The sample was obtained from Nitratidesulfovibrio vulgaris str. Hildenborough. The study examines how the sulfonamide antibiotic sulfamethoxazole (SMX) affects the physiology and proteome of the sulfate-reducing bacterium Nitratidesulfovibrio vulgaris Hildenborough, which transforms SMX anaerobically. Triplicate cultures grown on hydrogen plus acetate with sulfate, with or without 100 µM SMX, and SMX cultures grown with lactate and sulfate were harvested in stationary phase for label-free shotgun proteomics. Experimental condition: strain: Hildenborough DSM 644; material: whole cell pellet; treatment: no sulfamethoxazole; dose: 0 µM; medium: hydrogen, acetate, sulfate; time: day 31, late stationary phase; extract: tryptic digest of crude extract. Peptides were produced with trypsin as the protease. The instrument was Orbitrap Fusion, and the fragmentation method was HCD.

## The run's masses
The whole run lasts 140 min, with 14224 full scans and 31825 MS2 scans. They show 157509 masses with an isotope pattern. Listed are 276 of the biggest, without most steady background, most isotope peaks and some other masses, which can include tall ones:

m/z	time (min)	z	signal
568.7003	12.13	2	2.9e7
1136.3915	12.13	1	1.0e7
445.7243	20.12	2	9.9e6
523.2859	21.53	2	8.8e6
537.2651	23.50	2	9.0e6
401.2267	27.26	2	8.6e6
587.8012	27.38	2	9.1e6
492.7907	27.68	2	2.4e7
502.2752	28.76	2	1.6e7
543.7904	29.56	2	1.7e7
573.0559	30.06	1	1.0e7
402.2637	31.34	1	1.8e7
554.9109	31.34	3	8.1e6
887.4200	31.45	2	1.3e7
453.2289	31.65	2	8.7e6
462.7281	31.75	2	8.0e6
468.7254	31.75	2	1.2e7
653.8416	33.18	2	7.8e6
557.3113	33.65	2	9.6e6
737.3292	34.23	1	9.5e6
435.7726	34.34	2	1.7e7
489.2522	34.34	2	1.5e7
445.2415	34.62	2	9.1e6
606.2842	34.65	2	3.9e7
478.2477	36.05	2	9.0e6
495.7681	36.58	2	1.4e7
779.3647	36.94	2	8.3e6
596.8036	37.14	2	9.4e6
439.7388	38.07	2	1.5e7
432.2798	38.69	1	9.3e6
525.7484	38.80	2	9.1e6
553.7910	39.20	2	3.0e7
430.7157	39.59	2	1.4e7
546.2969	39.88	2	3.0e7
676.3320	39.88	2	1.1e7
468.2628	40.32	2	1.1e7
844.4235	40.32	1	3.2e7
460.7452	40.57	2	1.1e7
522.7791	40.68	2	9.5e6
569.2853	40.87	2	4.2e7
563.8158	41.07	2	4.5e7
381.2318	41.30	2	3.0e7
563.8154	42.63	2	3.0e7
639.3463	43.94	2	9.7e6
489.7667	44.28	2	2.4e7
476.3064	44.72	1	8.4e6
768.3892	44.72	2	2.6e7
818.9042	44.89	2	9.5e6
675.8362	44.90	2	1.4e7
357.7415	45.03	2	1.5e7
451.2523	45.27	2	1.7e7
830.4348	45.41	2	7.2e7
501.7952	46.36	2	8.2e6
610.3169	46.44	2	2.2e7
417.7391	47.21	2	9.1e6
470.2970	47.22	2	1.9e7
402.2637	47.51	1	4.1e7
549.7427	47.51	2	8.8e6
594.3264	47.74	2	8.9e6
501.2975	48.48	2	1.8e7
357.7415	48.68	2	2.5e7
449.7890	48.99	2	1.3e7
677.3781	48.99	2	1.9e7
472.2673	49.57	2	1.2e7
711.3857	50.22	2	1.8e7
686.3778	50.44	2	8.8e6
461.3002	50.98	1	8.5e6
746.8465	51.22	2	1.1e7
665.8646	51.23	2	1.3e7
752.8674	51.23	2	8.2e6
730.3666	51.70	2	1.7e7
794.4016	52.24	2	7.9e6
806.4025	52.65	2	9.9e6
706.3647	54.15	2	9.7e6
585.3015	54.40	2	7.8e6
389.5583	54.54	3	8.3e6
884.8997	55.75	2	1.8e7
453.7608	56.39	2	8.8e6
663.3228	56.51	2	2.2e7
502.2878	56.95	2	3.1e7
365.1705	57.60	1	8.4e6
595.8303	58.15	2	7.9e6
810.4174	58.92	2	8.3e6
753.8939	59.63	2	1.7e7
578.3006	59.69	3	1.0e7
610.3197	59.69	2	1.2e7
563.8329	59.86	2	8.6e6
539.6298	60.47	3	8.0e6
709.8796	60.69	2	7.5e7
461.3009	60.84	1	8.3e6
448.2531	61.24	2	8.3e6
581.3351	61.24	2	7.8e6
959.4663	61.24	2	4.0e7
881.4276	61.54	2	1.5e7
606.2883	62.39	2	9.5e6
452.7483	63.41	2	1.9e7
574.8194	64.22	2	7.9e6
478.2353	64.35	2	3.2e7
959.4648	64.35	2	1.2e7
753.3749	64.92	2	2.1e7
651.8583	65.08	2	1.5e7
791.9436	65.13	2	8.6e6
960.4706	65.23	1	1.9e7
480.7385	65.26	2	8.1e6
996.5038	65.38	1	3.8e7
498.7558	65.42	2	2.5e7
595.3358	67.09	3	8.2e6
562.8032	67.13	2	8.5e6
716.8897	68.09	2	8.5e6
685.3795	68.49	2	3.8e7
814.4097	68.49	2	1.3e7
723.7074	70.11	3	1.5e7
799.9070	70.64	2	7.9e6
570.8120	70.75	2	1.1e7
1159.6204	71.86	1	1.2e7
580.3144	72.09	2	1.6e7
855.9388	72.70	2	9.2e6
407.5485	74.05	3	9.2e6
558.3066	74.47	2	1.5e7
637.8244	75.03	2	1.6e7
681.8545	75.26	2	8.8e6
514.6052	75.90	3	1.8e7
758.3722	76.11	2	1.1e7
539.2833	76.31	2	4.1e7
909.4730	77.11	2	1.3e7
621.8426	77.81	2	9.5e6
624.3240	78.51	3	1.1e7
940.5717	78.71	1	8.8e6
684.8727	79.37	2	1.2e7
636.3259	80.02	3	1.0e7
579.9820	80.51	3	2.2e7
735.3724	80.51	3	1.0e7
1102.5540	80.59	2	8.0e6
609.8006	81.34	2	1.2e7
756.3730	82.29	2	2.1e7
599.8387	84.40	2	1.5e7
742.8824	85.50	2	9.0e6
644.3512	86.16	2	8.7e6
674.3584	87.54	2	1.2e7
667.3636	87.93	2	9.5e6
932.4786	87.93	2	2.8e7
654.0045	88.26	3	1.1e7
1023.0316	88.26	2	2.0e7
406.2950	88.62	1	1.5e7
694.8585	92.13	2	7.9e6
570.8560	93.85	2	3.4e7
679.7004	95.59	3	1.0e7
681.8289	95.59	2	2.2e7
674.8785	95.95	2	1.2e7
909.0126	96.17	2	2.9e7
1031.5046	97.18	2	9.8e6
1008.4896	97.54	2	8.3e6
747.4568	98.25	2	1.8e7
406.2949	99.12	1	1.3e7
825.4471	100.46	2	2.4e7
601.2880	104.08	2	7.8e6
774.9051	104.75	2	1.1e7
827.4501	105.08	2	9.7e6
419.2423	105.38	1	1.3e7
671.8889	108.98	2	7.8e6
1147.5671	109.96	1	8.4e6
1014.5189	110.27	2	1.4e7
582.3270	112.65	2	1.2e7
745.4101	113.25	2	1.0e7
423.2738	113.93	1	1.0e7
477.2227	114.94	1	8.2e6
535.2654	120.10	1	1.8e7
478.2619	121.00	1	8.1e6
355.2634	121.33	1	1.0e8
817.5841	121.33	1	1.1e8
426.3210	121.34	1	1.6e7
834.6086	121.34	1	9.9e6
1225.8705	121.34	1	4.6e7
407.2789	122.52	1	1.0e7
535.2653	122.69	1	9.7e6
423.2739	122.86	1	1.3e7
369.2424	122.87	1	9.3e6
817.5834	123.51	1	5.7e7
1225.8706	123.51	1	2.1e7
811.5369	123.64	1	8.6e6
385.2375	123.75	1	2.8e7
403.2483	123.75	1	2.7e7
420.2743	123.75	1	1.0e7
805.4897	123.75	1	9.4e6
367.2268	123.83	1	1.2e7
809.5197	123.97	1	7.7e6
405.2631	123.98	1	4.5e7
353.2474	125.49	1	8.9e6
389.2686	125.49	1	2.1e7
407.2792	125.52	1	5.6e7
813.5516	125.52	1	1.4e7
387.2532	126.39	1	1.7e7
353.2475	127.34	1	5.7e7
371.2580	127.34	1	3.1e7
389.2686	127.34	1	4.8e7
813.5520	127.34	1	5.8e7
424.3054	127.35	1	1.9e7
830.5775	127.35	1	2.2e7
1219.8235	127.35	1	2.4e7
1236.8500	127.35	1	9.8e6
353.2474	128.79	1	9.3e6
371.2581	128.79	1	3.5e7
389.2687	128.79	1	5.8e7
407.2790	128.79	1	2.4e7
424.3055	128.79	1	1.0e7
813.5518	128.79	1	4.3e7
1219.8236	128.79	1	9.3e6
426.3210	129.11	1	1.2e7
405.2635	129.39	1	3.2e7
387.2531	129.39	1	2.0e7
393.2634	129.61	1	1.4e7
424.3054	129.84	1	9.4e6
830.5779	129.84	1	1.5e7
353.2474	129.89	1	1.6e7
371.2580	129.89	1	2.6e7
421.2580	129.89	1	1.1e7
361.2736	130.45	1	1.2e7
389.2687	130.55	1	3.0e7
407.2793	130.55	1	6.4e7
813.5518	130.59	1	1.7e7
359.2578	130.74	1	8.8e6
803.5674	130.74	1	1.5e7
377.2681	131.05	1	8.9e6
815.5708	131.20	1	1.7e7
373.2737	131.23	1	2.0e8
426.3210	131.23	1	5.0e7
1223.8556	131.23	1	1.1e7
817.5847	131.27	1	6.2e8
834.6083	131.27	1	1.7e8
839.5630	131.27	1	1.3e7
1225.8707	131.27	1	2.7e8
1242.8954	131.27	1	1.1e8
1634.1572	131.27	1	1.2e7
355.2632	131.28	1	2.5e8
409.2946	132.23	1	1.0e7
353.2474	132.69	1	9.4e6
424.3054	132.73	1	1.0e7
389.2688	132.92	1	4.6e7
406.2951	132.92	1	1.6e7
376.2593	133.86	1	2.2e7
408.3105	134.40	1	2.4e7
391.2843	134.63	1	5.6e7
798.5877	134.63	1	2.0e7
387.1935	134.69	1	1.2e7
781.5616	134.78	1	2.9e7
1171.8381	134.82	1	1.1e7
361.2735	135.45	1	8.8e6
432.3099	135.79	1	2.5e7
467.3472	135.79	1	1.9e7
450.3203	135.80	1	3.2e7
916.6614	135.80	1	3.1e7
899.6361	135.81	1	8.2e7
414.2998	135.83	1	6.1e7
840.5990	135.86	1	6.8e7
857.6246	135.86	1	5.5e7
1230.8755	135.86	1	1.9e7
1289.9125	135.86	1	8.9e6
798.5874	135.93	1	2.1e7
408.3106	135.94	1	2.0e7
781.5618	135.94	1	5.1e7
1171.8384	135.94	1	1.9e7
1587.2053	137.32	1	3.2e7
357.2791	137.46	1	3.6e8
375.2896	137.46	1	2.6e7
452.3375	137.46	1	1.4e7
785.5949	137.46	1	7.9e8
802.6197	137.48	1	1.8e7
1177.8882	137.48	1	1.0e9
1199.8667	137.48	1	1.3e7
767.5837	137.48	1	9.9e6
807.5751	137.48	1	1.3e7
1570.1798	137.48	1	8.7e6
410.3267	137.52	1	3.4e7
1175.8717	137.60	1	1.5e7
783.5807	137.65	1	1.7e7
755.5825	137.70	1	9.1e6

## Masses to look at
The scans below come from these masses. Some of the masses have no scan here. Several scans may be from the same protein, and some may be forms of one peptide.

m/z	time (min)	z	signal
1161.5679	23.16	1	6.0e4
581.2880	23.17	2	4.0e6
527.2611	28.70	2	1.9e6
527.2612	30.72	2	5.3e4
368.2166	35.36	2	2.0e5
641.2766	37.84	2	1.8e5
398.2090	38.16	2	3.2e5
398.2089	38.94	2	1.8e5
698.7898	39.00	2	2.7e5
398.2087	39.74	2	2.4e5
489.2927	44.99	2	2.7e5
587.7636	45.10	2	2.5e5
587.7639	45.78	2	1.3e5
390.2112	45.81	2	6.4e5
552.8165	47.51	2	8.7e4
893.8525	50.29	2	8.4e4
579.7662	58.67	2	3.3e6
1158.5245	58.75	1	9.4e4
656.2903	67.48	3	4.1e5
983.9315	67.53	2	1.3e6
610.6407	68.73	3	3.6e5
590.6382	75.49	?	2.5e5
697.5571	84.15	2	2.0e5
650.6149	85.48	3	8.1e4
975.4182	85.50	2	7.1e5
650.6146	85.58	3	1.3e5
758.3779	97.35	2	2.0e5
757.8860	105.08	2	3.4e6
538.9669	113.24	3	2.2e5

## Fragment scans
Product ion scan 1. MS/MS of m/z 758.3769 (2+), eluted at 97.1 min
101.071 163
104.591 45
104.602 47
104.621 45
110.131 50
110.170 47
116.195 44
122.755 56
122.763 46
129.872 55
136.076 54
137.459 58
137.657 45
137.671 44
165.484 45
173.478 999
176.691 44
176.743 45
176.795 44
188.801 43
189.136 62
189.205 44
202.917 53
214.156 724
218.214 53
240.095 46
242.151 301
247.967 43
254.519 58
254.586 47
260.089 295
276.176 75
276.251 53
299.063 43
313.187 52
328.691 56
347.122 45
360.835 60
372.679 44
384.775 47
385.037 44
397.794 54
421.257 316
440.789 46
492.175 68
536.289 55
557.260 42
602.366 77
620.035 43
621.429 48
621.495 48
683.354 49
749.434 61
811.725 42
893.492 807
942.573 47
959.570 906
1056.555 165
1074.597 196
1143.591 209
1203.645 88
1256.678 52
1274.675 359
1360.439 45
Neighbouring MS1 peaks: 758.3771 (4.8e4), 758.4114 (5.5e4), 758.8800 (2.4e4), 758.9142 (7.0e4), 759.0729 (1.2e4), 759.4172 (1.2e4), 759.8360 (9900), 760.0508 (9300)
Fragment ions:
y3 +FVR 421.26
y4 +N(+0.98) 536.29
y5 +F 683.35
y7 +PI 893.49
y8 +Y 1056.56
y9 +S 1143.59
y10 +L 1256.68
b3 +SGD 260.09
Imm-Y 136.08
ID: SGDLSYPIFN(+0.98)FVR
Reliability: confident
Protein: Heterodisulfide reductase, iron-sulfur-binding subunit, putative (DVU_0849, Q72DT0)

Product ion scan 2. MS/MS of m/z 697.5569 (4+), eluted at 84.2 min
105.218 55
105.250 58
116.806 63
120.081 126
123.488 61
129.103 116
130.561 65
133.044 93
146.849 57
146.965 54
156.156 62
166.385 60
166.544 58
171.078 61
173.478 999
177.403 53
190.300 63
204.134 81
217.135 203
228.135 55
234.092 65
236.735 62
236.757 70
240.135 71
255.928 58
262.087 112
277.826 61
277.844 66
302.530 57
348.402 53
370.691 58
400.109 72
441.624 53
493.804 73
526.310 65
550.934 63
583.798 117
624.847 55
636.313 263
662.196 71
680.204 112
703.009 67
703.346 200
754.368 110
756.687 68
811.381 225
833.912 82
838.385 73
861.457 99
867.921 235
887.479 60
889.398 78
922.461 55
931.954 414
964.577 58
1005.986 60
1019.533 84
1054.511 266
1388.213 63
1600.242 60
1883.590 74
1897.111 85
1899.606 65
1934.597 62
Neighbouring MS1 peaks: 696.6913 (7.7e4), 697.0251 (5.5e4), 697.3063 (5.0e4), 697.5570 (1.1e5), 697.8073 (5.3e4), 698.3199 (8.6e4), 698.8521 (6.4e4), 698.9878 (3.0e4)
Fragment ions:
y5 636.31
y7 +PK 861.46
y9 +GT 1019.53
y14 2+ 811.38
y15 2+ +L 867.92
y17 2+ +GA 931.95
y19 3+ +PF 703.01
b2 +C(+57.02)T 262.09
b5 +EEC(+57.02) 680.20
b5-H2O 662.20
a1 133.04
a2 234.09
Imm-F 120.08
y19 3+ isotope 703.35
ID: C(+57.02)TEEC(+57.02)PFGALDDDEKGTPKPNYSR with an M+1 precursor
Reliability: probable
Protein: Heterodisulfide reductase, iron-sulfur-binding subunit, putative (DVU_0849, Q72DT0)

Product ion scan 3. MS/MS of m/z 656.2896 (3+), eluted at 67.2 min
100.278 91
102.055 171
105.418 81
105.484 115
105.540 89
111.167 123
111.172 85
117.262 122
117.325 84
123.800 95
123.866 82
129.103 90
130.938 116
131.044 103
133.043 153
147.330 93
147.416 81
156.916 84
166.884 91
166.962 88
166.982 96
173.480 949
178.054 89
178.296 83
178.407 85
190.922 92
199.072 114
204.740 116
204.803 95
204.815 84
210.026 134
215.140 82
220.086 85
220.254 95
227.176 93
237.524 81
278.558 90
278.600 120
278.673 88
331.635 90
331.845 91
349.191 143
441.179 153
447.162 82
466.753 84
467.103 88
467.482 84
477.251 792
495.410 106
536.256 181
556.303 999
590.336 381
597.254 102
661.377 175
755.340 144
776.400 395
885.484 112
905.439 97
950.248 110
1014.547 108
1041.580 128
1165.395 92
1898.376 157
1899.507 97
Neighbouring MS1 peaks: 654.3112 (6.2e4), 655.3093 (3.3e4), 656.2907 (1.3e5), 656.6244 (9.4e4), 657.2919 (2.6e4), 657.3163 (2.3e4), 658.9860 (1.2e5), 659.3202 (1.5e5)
Fragment ions:
y3 +AMK 349.19
y5 +GA 477.25
y6 +I 590.34
y7 +A 661.38
y8 +D 776.40
y9 +E 905.44
y14 2+ 755.34
y1-H2O 129.10
b4-NH3 441.18
Imm-E 102.06
Imm-C(cam) 133.04
ID: QPMTLDSC(+57.02)EEDAIGAAMK
Reliability: probable
Protein: Heterodisulfide reductase, iron-sulfur-binding subunit, putative (DVU_0849, Q72DT0)

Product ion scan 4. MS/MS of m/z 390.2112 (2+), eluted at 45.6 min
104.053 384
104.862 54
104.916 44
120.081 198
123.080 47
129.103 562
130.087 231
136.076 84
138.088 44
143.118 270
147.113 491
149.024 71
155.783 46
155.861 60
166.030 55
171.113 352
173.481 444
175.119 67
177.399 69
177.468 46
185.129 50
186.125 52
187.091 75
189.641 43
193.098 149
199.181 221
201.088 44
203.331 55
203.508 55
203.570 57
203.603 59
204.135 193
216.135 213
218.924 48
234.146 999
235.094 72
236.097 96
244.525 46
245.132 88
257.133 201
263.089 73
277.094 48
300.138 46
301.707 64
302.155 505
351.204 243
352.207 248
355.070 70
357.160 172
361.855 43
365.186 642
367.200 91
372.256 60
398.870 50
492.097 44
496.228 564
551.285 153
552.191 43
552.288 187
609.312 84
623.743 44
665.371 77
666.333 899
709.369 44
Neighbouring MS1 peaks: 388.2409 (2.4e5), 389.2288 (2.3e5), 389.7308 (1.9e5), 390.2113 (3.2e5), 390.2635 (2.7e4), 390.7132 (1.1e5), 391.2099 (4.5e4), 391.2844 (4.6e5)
Fragment ions:
y1 +K 147.11
y2 +S 234.15
y3 +M 365.19
y4 +M 496.23
y5 +I 609.31
y6 +G 666.33
b2 +LG 171.11
y1-H2O 129.10
y1-NH3 130.09
y2-H2O 216.14
a2 143.12
internal MM-CO 235.09
internal IM 245.13
internal MM 263.09
internal GIM 302.16
Imm-M 104.05
ID: LGIMMSK
Reliability: confident
Protein: Heterodisulfide reductase, iron-sulfur-binding subunit, putative (DVU_0849, Q72DT0)

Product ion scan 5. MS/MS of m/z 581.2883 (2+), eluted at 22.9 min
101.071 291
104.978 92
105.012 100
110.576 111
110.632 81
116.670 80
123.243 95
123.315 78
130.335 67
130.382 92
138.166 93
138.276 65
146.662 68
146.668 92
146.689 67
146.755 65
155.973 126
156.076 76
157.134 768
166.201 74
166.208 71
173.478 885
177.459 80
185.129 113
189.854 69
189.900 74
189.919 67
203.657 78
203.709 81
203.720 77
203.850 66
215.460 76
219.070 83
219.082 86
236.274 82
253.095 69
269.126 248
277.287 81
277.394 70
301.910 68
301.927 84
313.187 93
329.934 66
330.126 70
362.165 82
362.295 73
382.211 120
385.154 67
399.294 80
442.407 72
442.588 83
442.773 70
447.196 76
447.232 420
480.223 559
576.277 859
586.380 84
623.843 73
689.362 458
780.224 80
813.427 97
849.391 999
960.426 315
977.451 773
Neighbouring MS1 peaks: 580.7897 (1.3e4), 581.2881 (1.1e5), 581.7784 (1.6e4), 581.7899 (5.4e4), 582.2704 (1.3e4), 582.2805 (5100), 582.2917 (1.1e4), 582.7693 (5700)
Fragment ions:
y4 447.23
y5 +E 576.28
y6 +I 689.36
y7 +C(+57.02) 849.39
y8 +Q 977.45
b2 +AI 185.13
b3 +Q 313.19
y8-NH3 960.43
y8-H2O 2+ 480.22
a2 157.13
Imm-Q 101.07
ID: AIQC(+57.02)IESANR
Reliability: confident
Protein: Heterodisulfide reductase, iron-sulfur-binding subunit, putative (DVU_0849, Q72DT0)

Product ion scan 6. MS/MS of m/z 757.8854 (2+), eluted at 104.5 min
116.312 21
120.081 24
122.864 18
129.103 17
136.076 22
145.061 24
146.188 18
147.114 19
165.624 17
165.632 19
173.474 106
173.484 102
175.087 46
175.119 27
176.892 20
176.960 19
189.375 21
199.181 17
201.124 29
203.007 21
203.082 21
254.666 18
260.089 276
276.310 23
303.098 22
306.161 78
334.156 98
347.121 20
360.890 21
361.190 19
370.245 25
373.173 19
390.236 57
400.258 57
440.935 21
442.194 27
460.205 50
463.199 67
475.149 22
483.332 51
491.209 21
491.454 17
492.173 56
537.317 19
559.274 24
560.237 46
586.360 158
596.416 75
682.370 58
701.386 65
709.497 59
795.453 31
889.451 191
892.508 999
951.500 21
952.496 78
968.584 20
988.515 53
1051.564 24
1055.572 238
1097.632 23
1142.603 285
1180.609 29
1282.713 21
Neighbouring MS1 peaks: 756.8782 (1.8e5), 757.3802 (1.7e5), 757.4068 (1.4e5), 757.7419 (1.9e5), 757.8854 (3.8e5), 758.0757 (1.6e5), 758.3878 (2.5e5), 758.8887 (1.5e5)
Against scan 1, the neutral mass is about 0.98 Da lighter. Shared peaks include that scan's b3. Shifted by that mass: scan 1's y5 to 682.37, y7 to 892.51, y8 to 1055.57, y9 to 1142.60.
Fragment ions:
y1 +R 175.12
y5 682.37
y6 +I 795.45
y7 +P 892.51
y8 +Y 1055.57
y9 +S 1142.60
b2 +SG 145.06
b3 +D 260.09
b4 +L 373.17
b5 +S 460.21
b5-H2O 442.19
internal LS 201.12
internal NFV 361.19
Imm-F 120.08
Imm-Y 136.08
ID: SGDLSYPIFNFVR
Reliability: confident
Protein: Heterodisulfide reductase, iron-sulfur-binding subunit, putative (DVU_0849, Q72DT0)

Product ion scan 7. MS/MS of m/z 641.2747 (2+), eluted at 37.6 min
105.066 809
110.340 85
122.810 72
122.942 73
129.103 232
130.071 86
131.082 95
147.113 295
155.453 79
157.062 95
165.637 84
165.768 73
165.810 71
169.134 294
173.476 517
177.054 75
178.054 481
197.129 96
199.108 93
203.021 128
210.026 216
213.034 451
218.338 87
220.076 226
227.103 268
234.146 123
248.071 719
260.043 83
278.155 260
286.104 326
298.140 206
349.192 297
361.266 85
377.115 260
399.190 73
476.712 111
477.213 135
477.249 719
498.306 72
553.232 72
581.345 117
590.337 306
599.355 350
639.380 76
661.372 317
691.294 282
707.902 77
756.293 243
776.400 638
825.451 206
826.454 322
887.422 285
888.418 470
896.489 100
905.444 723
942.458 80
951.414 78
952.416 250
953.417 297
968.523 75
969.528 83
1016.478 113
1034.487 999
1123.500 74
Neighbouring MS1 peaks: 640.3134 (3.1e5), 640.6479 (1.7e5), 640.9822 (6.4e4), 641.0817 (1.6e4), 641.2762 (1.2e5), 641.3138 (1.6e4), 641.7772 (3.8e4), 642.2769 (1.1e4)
Relative to scan 3, this peptide measures about 685.31 Da lighter. The peaks in common include scan 3's y3, y5, y6, y7, y8 and y9.
Fragment ions:
y1 +K 147.11
y2 +M 278.16
y3 +A 349.19
y5 +GA 477.25
y6 +I 590.34
y7 +A 661.37
y8 +D 776.40
y9 +E 905.44
y10 +E 1034.49
b2 +SC(+57.02) 248.07
b3 +E 377.12
y1-H2O 129.10
y9-NH3 888.42
y10-H2O 1016.48
a2 220.08
ID: SC(+57.02)EEDAIGAAMK
Reliability: confident
Protein: Heterodisulfide reductase, iron-sulfur-binding subunit, putative (DVU_0849, Q72DT0)

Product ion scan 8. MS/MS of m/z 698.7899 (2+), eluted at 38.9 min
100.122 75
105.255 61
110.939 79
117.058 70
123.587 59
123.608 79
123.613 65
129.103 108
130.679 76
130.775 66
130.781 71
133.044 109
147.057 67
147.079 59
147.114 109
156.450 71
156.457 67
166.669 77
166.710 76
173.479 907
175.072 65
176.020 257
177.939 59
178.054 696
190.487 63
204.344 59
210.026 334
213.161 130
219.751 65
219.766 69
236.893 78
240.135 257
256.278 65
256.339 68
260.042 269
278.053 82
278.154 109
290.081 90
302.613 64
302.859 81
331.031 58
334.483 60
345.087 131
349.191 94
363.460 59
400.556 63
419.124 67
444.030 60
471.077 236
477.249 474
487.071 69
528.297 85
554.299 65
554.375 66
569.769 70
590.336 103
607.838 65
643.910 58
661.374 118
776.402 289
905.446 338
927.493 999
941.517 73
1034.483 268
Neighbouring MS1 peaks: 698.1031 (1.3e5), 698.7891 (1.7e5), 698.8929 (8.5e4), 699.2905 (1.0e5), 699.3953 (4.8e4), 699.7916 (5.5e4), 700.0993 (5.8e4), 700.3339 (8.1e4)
Relative to scan 7, this peptide measures about 115.03 Da heavier. Shared peaks include that scan's y2, y3, y5, y6, y7, y8, y9 and y10.
Fragment ions:
y1 +K 147.11
y2 +M 278.15
y3 +A 349.19
y5 +GA 477.25
y6 +I 590.34
y7 +A 661.37
y8 +D 776.40
y9 +E 905.45
y10 +E 1034.48
y1-H2O 129.10
b3-H2O 345.09
a2 175.07
internal C(+57.02)EE 419.12
Imm-C(cam) 133.04
ID: DSC(+57.02)EEDAIGAAMK
Reliability: confident
Protein: Heterodisulfide reductase, iron-sulfur-binding subunit, putative (DVU_0849, Q72DT0)

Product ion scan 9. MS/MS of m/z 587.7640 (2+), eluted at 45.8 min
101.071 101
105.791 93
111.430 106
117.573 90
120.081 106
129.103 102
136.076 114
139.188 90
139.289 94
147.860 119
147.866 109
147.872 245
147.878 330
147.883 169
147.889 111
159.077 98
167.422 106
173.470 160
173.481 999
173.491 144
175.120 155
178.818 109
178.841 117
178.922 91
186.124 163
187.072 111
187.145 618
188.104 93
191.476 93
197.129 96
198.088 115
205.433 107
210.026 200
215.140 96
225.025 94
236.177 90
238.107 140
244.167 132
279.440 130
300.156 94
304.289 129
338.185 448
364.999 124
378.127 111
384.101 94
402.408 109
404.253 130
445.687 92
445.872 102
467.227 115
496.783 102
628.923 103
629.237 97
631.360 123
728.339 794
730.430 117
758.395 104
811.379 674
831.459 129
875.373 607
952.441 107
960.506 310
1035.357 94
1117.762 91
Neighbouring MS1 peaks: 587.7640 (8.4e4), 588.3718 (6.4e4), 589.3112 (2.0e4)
Fragment ions:
y1 +R 175.12
y2 +Y 338.19
y3 +E 467.23
y5 +NF 728.34
y6 +M(+15.99) 875.37
b2 +DA 187.07
b3 +I 300.16
y6-CH4SO 811.38
a2 159.08
Imm-F 120.08
Imm-Y 136.08
ID: DAIM(+15.99)NFEYR
Reliability: confident
Protein: Heterodisulfide reductase, iron-sulfur-binding subunit, putative (DVU_0849, Q72DT0)

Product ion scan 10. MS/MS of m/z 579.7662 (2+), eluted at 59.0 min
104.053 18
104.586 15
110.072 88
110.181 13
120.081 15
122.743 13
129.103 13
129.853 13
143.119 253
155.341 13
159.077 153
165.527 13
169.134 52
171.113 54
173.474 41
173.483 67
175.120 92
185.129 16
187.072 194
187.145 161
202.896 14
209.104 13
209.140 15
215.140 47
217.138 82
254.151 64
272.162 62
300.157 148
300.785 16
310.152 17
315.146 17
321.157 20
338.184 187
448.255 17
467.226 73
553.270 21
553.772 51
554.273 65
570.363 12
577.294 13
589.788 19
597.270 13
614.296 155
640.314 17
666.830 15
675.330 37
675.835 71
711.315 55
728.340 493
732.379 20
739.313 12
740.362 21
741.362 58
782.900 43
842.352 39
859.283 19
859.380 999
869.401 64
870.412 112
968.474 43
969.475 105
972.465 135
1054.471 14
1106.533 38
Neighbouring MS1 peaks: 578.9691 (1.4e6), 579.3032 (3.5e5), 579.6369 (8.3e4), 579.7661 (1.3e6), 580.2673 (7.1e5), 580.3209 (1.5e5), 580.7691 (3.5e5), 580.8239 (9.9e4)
Compared with scan 9, the neutral mass is about 16.00 Da lighter. Shared peaks include that scan's b2, b3, y1, y2, y3 and y5. Shifted by that mass: scan 9's y6 to 859.38.
Fragment ions:
y1 +R 175.12
y2 +Y 338.18
y3 +E 467.23
y4 +F 614.30
y5 +N 728.34
y6 +M 859.38
y7 +I 972.47
b2 +DA 187.07
b3 +I 300.16
y2-NH3 321.16
y4-NH3 597.27
y5-NH3 711.32
y6-NH3 842.35
a2 159.08
a3 272.16
internal AI 185.13
Imm-M 104.05
Imm-F 120.08
ID: DAIMNFEYR
Reliability: confident
Protein: Heterodisulfide reductase, iron-sulfur-binding subunit, putative (DVU_0849, Q72DT0)
Likely co-fragmented peptide: GITIATAHVEYETATR/3 at m/z 578.30, with b2 171.11, y4 448.26, y5 577.29, y6 740.36, y7 869.40, y8 968.47

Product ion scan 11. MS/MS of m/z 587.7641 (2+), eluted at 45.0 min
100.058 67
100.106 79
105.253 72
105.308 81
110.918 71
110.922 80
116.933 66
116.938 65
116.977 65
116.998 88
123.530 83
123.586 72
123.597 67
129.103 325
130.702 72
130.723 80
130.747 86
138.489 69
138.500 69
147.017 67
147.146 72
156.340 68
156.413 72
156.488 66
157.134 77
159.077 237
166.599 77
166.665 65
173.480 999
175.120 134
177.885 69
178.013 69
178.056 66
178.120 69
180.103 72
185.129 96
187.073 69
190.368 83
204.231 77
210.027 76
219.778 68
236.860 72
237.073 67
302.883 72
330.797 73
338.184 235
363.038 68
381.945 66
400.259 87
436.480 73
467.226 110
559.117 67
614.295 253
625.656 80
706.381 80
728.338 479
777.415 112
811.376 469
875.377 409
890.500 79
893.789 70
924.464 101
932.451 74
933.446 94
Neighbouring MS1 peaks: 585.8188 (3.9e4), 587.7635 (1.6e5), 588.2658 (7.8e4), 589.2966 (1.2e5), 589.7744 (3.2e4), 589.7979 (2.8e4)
The same precursor as scan 9. Recurring here: that scan's b2, y1, y2, y3, y5 and y6.
Fragment ions:
y1 +R 175.12
y2 +Y 338.18
y3 +E 467.23
y4 +F 614.30
y5 +N 728.34
y6 +M(+15.99) 875.38
b2 +DA 187.07
y6-CH4SO 811.38
y7-CH4SO 924.46
a2 159.08
ID: DAIM(+15.99)NFEYR
Reliability: confident
Protein: Heterodisulfide reductase, iron-sulfur-binding subunit, putative (DVU_0849, Q72DT0)

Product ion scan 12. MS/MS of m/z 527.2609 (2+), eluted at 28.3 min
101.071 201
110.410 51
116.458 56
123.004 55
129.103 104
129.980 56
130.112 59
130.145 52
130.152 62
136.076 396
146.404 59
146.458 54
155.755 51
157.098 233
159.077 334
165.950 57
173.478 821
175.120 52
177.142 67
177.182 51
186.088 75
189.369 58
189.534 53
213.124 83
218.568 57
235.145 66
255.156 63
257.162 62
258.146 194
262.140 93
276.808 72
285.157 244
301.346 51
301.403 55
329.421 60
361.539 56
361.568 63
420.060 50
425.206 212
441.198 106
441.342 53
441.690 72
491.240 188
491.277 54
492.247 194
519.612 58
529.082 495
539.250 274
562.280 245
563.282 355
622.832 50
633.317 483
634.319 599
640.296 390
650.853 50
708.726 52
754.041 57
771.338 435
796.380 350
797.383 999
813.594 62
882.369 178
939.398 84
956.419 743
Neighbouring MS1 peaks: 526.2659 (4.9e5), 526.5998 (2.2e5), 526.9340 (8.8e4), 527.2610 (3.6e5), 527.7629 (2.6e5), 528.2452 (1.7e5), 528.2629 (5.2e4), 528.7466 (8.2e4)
Fragment ions:
y1 +R 175.12
y4 +GC(+57.02)V 491.24
y5 +A 562.28
y6 +A 633.32
y7 +Y 796.38
b2 +TG 159.08
b3 +V 258.15
b5 +YA 492.25
b6 +A 563.28
y2-NH3 257.16
Imm-Y 136.08
ID: TGVYAAGC(+57.02)VR
Reliability: confident
Protein: Heterodisulfide reductase, iron-sulfur-binding subunit, putative (DVU_0849, Q72DT0)
Likely co-fragmented peptide: VGQMTNYDK/2 at m/z 528.25, with b2 157.10, y2 262.14, b3 285.16, y3 425.21, y4 539.25, y5 640.30, y6 771.34, y8 956.42

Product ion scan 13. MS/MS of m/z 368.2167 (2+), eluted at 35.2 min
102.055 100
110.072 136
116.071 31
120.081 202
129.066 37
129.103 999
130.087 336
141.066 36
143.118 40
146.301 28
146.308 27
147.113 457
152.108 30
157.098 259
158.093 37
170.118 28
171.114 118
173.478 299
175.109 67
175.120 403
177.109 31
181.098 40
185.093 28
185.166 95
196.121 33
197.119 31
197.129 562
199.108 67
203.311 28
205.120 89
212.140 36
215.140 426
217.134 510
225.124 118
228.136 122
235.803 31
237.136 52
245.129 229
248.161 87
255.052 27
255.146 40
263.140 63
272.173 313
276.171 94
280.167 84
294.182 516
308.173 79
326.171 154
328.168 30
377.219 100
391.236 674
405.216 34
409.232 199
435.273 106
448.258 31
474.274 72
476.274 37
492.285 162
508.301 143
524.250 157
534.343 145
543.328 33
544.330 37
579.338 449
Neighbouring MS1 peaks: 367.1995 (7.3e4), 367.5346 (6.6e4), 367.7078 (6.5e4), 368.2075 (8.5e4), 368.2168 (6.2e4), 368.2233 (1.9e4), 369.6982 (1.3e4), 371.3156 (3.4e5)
Fragment ions:
y1 +R 175.12
y2 +P 272.17
y3 +H 409.23
y4 +V 508.30
y5 +A 579.34
b2 +GV 157.10
b3 +A 228.14
y1-NH3 158.09
y2-NH3 255.15
a2 129.10
internal AVH 308.17
Imm-H 110.07
ID: GVAVHPR
Reliability: confident
Protein: Heterodisulfide reductase, iron-sulfur-binding subunit, putative (DVU_0849, Q72DT0)

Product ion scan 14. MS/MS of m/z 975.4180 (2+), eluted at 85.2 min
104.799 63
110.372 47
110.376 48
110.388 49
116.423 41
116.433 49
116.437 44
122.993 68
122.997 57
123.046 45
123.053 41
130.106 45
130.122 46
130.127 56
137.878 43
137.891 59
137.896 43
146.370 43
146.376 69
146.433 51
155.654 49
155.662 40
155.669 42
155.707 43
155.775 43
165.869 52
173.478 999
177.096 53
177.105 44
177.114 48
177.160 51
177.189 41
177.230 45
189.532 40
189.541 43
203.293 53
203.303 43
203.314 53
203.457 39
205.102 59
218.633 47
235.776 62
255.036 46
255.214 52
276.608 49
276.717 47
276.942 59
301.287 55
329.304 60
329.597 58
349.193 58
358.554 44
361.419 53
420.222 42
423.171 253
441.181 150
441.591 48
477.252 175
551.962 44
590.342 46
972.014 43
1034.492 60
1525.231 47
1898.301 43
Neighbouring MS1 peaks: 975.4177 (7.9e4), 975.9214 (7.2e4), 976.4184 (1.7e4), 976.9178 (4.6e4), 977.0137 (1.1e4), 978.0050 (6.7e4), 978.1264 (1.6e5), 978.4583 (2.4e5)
Compared with scan 3, the neutral mass is about 17.03 Da lighter. Shared peaks include scan 3's y3, y5 and y6.
Fragment ions:
y3 +AMK 349.19
y4 +A 420.22
y5 +G 477.25
y6 +I 590.34
y10 1034.49
b4 441.18
b4-H2O 423.17
ID: (-17.03)-QPMTLDSC(+57.02)EEDAIGAAMK
Reliability: probable
Protein: Heterodisulfide reductase, iron-sulfur-binding subunit, putative (DVU_0849, Q72DT0)

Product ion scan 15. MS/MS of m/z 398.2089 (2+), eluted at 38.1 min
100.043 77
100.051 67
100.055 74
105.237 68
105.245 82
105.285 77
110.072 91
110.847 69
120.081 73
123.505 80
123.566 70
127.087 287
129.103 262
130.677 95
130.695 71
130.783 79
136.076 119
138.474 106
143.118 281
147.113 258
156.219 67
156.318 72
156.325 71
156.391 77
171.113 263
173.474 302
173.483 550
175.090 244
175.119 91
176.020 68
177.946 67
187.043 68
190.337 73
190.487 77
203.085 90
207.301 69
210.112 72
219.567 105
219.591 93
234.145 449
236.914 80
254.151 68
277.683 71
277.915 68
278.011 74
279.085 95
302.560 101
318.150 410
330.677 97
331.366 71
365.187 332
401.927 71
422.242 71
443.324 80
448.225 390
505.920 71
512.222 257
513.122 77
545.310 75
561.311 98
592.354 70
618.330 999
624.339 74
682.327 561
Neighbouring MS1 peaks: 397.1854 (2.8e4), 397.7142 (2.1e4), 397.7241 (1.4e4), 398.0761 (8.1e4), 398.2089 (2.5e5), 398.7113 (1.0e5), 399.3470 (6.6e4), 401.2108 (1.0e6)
Compared with scan 4, this peptide measures about 16.00 Da heavier. Shared peaks include that scan's b2, y1, y2 and y3. Shifted by that mass: scan 4's y4 to 512.22, y6 to 682.33.
Fragment ions:
y1 +K 147.11
y2 +S 234.15
y3 +M 365.19
y4 +M(+15.99) 512.22
y6 +GI 682.33
b2 +LG 171.11
y1-H2O 129.10
y4-CH4SO 448.23
y5-CH4SO 561.31
y6-CH4SO 618.33
a2 143.12
internal GIM(+15.99) 318.15
ID: LGIM(+15.99)MSK
Reliability: probable
Protein: Heterodisulfide reductase, iron-sulfur-binding subunit, putative (DVU_0849, Q72DT0)

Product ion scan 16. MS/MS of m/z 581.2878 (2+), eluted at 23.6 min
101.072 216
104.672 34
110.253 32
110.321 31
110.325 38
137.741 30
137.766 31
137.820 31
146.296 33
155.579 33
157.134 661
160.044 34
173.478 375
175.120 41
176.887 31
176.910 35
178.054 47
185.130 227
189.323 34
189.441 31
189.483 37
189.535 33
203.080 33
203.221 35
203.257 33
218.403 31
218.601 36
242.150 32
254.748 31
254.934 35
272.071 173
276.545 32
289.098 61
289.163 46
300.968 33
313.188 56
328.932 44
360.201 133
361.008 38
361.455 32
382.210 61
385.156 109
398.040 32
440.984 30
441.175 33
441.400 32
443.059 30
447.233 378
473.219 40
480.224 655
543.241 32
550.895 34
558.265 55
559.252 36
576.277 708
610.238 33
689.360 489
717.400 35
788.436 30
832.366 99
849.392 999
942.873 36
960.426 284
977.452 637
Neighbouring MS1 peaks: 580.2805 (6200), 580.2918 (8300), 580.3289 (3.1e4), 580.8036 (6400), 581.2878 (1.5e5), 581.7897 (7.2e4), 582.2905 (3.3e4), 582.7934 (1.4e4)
The same precursor as scan 5. Recurring here: that scan's b2, b3, y4, y5, y6, y7 and y8.
Fragment ions:
y1 +R 175.12
y2 +N 289.16
y3 +A 360.20
y4 +S 447.23
y5 +E 576.28
y6 +I 689.36
y7 +C(+57.02) 849.39
y8 +Q 977.45
b2 +AI 185.13
b3 +Q 313.19
b4 +C(+57.02) 473.22
y5-H2O 558.27
y5-NH3 559.25
y7-NH3 832.37
y8-NH3 960.43
y8-H2O 2+ 480.22
a2 157.13
internal IQ 242.15
internal QC(+57.02) 289.10
Imm-Q 101.07
ID: AIQC(+57.02)IESANR
Reliability: confident
Protein: Heterodisulfide reductase, iron-sulfur-binding subunit, putative (DVU_0849, Q72DT0)

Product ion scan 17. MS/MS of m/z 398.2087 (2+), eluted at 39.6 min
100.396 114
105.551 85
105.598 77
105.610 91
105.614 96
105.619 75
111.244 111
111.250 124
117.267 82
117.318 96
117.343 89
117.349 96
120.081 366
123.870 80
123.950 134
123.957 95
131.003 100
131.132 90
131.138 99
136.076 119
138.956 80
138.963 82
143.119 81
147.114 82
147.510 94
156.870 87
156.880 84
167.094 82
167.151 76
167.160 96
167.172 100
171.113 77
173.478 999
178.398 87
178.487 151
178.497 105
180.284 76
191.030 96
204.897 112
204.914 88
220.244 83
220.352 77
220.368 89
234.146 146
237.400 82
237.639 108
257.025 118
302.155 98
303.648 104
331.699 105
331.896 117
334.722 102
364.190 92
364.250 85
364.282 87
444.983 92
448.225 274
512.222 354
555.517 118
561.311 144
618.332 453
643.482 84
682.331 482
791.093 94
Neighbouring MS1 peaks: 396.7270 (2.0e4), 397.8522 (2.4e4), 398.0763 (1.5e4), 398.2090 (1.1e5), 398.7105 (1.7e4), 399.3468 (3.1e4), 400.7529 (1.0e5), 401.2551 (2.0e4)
The same precursor as scan 15, but 2 min later. A modification may sit on another residue here, which would move the fragments between the two sites. Shared peaks include that scan's b2, y1, y2, y4 and y6.
Fragment ions:
y1 +K 147.11
y2 +S 234.15
y4 +MM(+15.99) 512.22
y6 +GI 682.33
b2 +LG 171.11
y4-CH4SO 448.23
y5-CH4SO 561.31
y6-CH4SO 618.33
a2 143.12
ID: LGIMM(+15.99)SK
Reliability: possible
Not ruled out: LGIM(+15.99)MSK (unlikely)
Protein: Heterodisulfide reductase, iron-sulfur-binding subunit, putative (DVU_0849, Q72DT0)

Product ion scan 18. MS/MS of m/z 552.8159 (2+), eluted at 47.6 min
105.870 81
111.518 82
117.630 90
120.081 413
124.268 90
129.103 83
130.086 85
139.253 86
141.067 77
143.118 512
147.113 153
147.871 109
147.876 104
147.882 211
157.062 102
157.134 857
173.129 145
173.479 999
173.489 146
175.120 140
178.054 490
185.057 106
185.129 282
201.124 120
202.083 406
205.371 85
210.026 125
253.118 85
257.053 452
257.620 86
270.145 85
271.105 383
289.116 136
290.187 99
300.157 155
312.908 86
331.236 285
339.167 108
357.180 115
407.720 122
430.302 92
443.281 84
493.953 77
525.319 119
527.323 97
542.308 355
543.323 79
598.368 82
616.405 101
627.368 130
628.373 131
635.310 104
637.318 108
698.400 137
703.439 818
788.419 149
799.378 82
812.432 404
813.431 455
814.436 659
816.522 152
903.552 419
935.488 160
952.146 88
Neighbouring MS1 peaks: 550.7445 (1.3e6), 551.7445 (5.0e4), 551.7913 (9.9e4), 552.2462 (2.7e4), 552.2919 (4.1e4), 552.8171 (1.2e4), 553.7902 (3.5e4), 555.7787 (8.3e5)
Fragment ions:
y1 +K 147.11
y3 +AL 331.24
y4 +V 430.30
y6 +SV 616.41
y7 +S 703.44
y8 +I 816.52
y9 +S 903.55
b2 +SN 202.08
b3 +S 289.12
y1-H2O 129.10
y1-NH3 130.09
b2-NH3 185.06
b3-H2O 271.11
ID: SNSISSVVALK
Reliability: confident
Protein: Heterodisulfide reductase, iron-sulfur-binding subunit, putative (DVU_0849, Q72DT0)

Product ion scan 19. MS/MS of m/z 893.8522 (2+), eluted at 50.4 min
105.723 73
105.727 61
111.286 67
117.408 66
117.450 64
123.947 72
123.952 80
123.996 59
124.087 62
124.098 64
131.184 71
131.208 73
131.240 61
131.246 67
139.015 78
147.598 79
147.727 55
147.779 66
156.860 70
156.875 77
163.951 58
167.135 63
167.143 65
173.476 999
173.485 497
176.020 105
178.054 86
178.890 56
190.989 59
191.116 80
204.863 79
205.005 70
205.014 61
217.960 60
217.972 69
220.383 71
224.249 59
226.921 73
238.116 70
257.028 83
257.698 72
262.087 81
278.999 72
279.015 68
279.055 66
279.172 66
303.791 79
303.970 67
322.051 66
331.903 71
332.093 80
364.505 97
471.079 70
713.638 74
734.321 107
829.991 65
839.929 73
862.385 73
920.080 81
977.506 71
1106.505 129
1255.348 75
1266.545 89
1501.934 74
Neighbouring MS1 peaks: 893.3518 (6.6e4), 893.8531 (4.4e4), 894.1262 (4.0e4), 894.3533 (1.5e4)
Fragment ions:
y6 734.32
y8 +GA 862.39
y10 +PF 1106.51
y11 +C(+57.02) 1266.55
b2 +C(+57.02)T 262.09
ID: C(+57.02)TEEC(+57.02)PFGALDDDEK with an M+1 precursor
Reliability: likely
Protein: Heterodisulfide reductase, iron-sulfur-binding subunit, putative (DVU_0849, Q72DT0), if the peptide is right

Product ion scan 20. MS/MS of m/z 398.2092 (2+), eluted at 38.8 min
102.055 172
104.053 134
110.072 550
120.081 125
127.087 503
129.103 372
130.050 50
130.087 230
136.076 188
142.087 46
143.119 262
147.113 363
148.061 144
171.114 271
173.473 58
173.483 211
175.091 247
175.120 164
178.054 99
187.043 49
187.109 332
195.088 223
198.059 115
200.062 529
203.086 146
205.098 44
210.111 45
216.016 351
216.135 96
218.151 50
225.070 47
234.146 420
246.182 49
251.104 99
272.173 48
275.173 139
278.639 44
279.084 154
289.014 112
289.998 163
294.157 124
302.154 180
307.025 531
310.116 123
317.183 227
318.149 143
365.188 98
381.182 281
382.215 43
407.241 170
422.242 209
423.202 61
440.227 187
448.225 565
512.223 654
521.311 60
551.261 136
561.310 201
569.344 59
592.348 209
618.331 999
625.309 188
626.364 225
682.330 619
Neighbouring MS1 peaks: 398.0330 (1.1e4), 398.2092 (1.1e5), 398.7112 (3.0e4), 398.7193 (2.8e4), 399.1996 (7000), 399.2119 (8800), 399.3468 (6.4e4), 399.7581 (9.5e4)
The same precursor as scan 15. A modification may sit on another residue here, which would move the fragments between the two sites. The peaks in common include scan 15's b2, y1, y2, y4 and y6.
Fragment ions:
y1 +K 147.11
y2 +S 234.15
y3 +M(+15.99) 381.18
y4 +M 512.22
y5 +I 625.31
y6 +G 682.33
b2 +LG 171.11
y1-H2O 129.10
y1-NH3 130.09
y2-H2O 216.14
y3-CH4SO 317.18
y4-CH4SO 448.23
y5-CH4SO 561.31
y6-CH4SO 618.33
a2 143.12
internal GIM 302.15
Imm-M 104.05
ID: LGIMM(+15.99)SK
Reliability: likely
Not ruled out: LGIM(+15.99)MSK (unlikely)
Protein: Heterodisulfide reductase, iron-sulfur-binding subunit, putative (DVU_0849, Q72DT0)
Likely co-fragmented peptide: AMAVFGAK/2 at m/z 397.72, with b2 203.09, y2 218.15, y3 275.17, y4 422.24, y5 521.31, y6 592.35

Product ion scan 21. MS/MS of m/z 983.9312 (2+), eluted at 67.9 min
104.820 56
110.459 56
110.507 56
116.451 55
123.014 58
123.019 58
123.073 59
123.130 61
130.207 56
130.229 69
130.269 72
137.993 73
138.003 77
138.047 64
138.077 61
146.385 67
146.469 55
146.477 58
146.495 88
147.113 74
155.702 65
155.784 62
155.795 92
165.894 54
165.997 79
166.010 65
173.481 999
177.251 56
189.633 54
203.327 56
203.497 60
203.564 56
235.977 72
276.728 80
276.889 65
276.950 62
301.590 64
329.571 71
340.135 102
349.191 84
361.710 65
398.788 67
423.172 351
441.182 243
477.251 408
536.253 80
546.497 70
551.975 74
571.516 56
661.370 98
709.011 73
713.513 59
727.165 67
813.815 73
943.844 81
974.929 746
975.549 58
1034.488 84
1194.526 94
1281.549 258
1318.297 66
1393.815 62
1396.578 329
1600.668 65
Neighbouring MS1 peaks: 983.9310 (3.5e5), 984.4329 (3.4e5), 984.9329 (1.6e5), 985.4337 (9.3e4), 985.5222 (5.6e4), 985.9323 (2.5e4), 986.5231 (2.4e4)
The same neutral mass as scan 3, in a different charge state. Shared peaks include that scan's y3, y5 and y7.
Fragment ions:
y1 +K 147.11
y3 +AM 349.19
y5 +GA 477.25
y7 +AI 661.37
y10 +EED 1034.49
y11 +C(+57.02) 1194.53
y12 +S 1281.55
y13 +D 1396.58
b3-NH3 340.14
b4-NH3 441.18
b15-H2O 1600.67
parent-H2O 2+ 974.93
ID: QPMTLDSC(+57.02)EEDAIGAAMK
Reliability: probable
Protein: Heterodisulfide reductase, iron-sulfur-binding subunit, putative (DVU_0849, Q72DT0)

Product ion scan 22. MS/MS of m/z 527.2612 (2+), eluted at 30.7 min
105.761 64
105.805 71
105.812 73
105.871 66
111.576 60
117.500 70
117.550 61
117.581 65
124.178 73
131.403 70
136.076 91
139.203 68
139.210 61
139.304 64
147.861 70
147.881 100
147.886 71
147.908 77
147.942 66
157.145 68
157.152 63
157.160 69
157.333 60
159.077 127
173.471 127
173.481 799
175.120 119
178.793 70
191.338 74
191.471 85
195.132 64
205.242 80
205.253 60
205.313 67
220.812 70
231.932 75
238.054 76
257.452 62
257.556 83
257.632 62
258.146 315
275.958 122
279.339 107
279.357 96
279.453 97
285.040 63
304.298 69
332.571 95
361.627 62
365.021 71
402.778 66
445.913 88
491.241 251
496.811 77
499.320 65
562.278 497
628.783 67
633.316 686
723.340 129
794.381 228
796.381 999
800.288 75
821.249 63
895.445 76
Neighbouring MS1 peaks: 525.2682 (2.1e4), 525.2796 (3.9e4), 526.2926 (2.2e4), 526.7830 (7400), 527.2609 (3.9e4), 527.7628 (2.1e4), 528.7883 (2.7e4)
The same precursor as scan 12, but 2 min later. Shared peaks include scan 12's b2, b3, y1, y4, y5, y6 and y7.
Fragment ions:
y1 +R 175.12
y4 +GC(+57.02)V 491.24
y5 +A 562.28
y6 +A 633.32
y7 +Y 796.38
y8 +V 895.45
b2 +TG 159.08
b3 +V 258.15
Imm-Y 136.08
ID: TGVYAAGC(+57.02)VR
Reliability: confident
Protein: Heterodisulfide reductase, iron-sulfur-binding subunit, putative (DVU_0849, Q72DT0)

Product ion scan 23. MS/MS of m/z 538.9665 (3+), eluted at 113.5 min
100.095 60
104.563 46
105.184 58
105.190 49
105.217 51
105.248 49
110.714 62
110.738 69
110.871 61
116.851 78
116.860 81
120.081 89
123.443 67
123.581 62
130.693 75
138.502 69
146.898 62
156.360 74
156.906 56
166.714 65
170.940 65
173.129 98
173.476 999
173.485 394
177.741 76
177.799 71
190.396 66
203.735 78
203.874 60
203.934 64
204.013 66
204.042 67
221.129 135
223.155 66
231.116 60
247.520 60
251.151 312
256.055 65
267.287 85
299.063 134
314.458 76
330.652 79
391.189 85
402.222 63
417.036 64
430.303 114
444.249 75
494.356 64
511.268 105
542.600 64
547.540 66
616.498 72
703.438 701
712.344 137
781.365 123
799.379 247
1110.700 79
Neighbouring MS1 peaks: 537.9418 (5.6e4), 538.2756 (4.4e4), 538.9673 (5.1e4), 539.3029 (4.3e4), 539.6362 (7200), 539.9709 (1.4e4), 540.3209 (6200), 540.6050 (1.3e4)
Compared with scan 18, the neutral mass is about 510.26 Da heavier. Recurring here: that scan's y4 and y7. Moved by the same mass: that scan's b2 to 712.34 (b6 here), b3 to 799.38 (b7 here).
Fragment ions:
y4 430.30
y7 +SSV 703.44
b2 +HL 251.15
b4 +PY 511.27
b6 +SN 712.34
b7 +S 799.38
b7-H2O 781.37
b7-H2O 2+ 391.19
a2 223.16
ID: HLPYSNSISSVVALK
Reliability: probable
Protein: Heterodisulfide reductase, iron-sulfur-binding subunit, putative (DVU_0849, Q72DT0)

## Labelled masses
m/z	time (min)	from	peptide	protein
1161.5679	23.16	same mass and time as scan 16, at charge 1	AIQC(+57.02)IESANR	Heterodisulfide reductase, iron-sulfur-binding subunit, putative (Q72DT0)
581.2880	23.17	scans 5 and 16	AIQC(+57.02)IESANR	Heterodisulfide reductase, iron-sulfur-binding subunit, putative (Q72DT0)
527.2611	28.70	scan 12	TGVYAAGC(+57.02)VR	Heterodisulfide reductase, iron-sulfur-binding subunit, putative (Q72DT0)
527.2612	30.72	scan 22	TGVYAAGC(+57.02)VR	Heterodisulfide reductase, iron-sulfur-binding subunit, putative (Q72DT0)
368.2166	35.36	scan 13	GVAVHPR	Heterodisulfide reductase, iron-sulfur-binding subunit, putative (Q72DT0)
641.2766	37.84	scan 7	SC(+57.02)EEDAIGAAMK	Heterodisulfide reductase, iron-sulfur-binding subunit, putative (Q72DT0)
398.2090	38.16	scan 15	LGIM(+15.99)MSK	Heterodisulfide reductase, iron-sulfur-binding subunit, putative (Q72DT0)
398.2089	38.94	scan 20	LGIMM(+15.99)SK (site uncertain)	Heterodisulfide reductase, iron-sulfur-binding subunit, putative (Q72DT0)
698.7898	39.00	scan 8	DSC(+57.02)EEDAIGAAMK	Heterodisulfide reductase, iron-sulfur-binding subunit, putative (Q72DT0)
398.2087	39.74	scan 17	LGIMM(+15.99)SK (site uncertain)	Heterodisulfide reductase, iron-sulfur-binding subunit, putative (Q72DT0)
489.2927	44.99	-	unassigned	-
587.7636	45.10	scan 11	DAIM(+15.99)NFEYR	Heterodisulfide reductase, iron-sulfur-binding subunit, putative (Q72DT0)
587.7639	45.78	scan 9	DAIM(+15.99)NFEYR	Heterodisulfide reductase, iron-sulfur-binding subunit, putative (Q72DT0)
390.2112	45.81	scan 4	LGIMMSK	Heterodisulfide reductase, iron-sulfur-binding subunit, putative (Q72DT0)
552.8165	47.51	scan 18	SNSISSVVALK	Heterodisulfide reductase, iron-sulfur-binding subunit, putative (Q72DT0)
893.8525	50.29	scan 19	C(+57.02)TEEC(+57.02)PFGALDDDEK with an M+1 precursor (uncertain)	Heterodisulfide reductase, iron-sulfur-binding subunit, putative (Q72DT0), if the peptide is right
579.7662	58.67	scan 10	DAIMNFEYR	Heterodisulfide reductase, iron-sulfur-binding subunit, putative (Q72DT0)
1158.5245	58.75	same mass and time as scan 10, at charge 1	DAIMNFEYR	Heterodisulfide reductase, iron-sulfur-binding subunit, putative (Q72DT0)
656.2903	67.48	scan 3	QPMTLDSC(+57.02)EEDAIGAAMK	Heterodisulfide reductase, iron-sulfur-binding subunit, putative (Q72DT0)
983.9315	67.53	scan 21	QPMTLDSC(+57.02)EEDAIGAAMK	Heterodisulfide reductase, iron-sulfur-binding subunit, putative (Q72DT0)
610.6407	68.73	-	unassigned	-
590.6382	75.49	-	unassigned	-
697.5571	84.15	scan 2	C(+57.02)TEEC(+57.02)PFGALDDDEKGTPKPNYSR with an M+1 precursor	Heterodisulfide reductase, iron-sulfur-binding subunit, putative (Q72DT0)
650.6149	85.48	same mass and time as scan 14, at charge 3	(-17.03)-QPMTLDSC(+57.02)EEDAIGAAMK	Heterodisulfide reductase, iron-sulfur-binding subunit, putative (Q72DT0)
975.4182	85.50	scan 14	(-17.03)-QPMTLDSC(+57.02)EEDAIGAAMK	Heterodisulfide reductase, iron-sulfur-binding subunit, putative (Q72DT0)
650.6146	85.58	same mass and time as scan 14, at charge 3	(-17.03)-QPMTLDSC(+57.02)EEDAIGAAMK	Heterodisulfide reductase, iron-sulfur-binding subunit, putative (Q72DT0)
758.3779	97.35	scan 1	SGDLSYPIFN(+0.98)FVR	Heterodisulfide reductase, iron-sulfur-binding subunit, putative (Q72DT0)
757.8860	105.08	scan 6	SGDLSYPIFNFVR	Heterodisulfide reductase, iron-sulfur-binding subunit, putative (Q72DT0)
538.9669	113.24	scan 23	HLPYSNSISSVVALK	Heterodisulfide reductase, iron-sulfur-binding subunit, putative (Q72DT0)

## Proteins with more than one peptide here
- Scans 1, 2, 3, 4, 5, 6, 7, 8, 9, 10, 11, 12, 13, 14, 15, 16, 17, 18, 20, 21, 22 and 23: 12 peptides of Heterodisulfide reductase, iron-sulfur-binding subunit, putative (DVU_0849, Q72DT0). These scans cover residues 351-365, 403-409, 456-464, 493-550 and 557-580 of its 758 residues. Scan 19 may belong here too.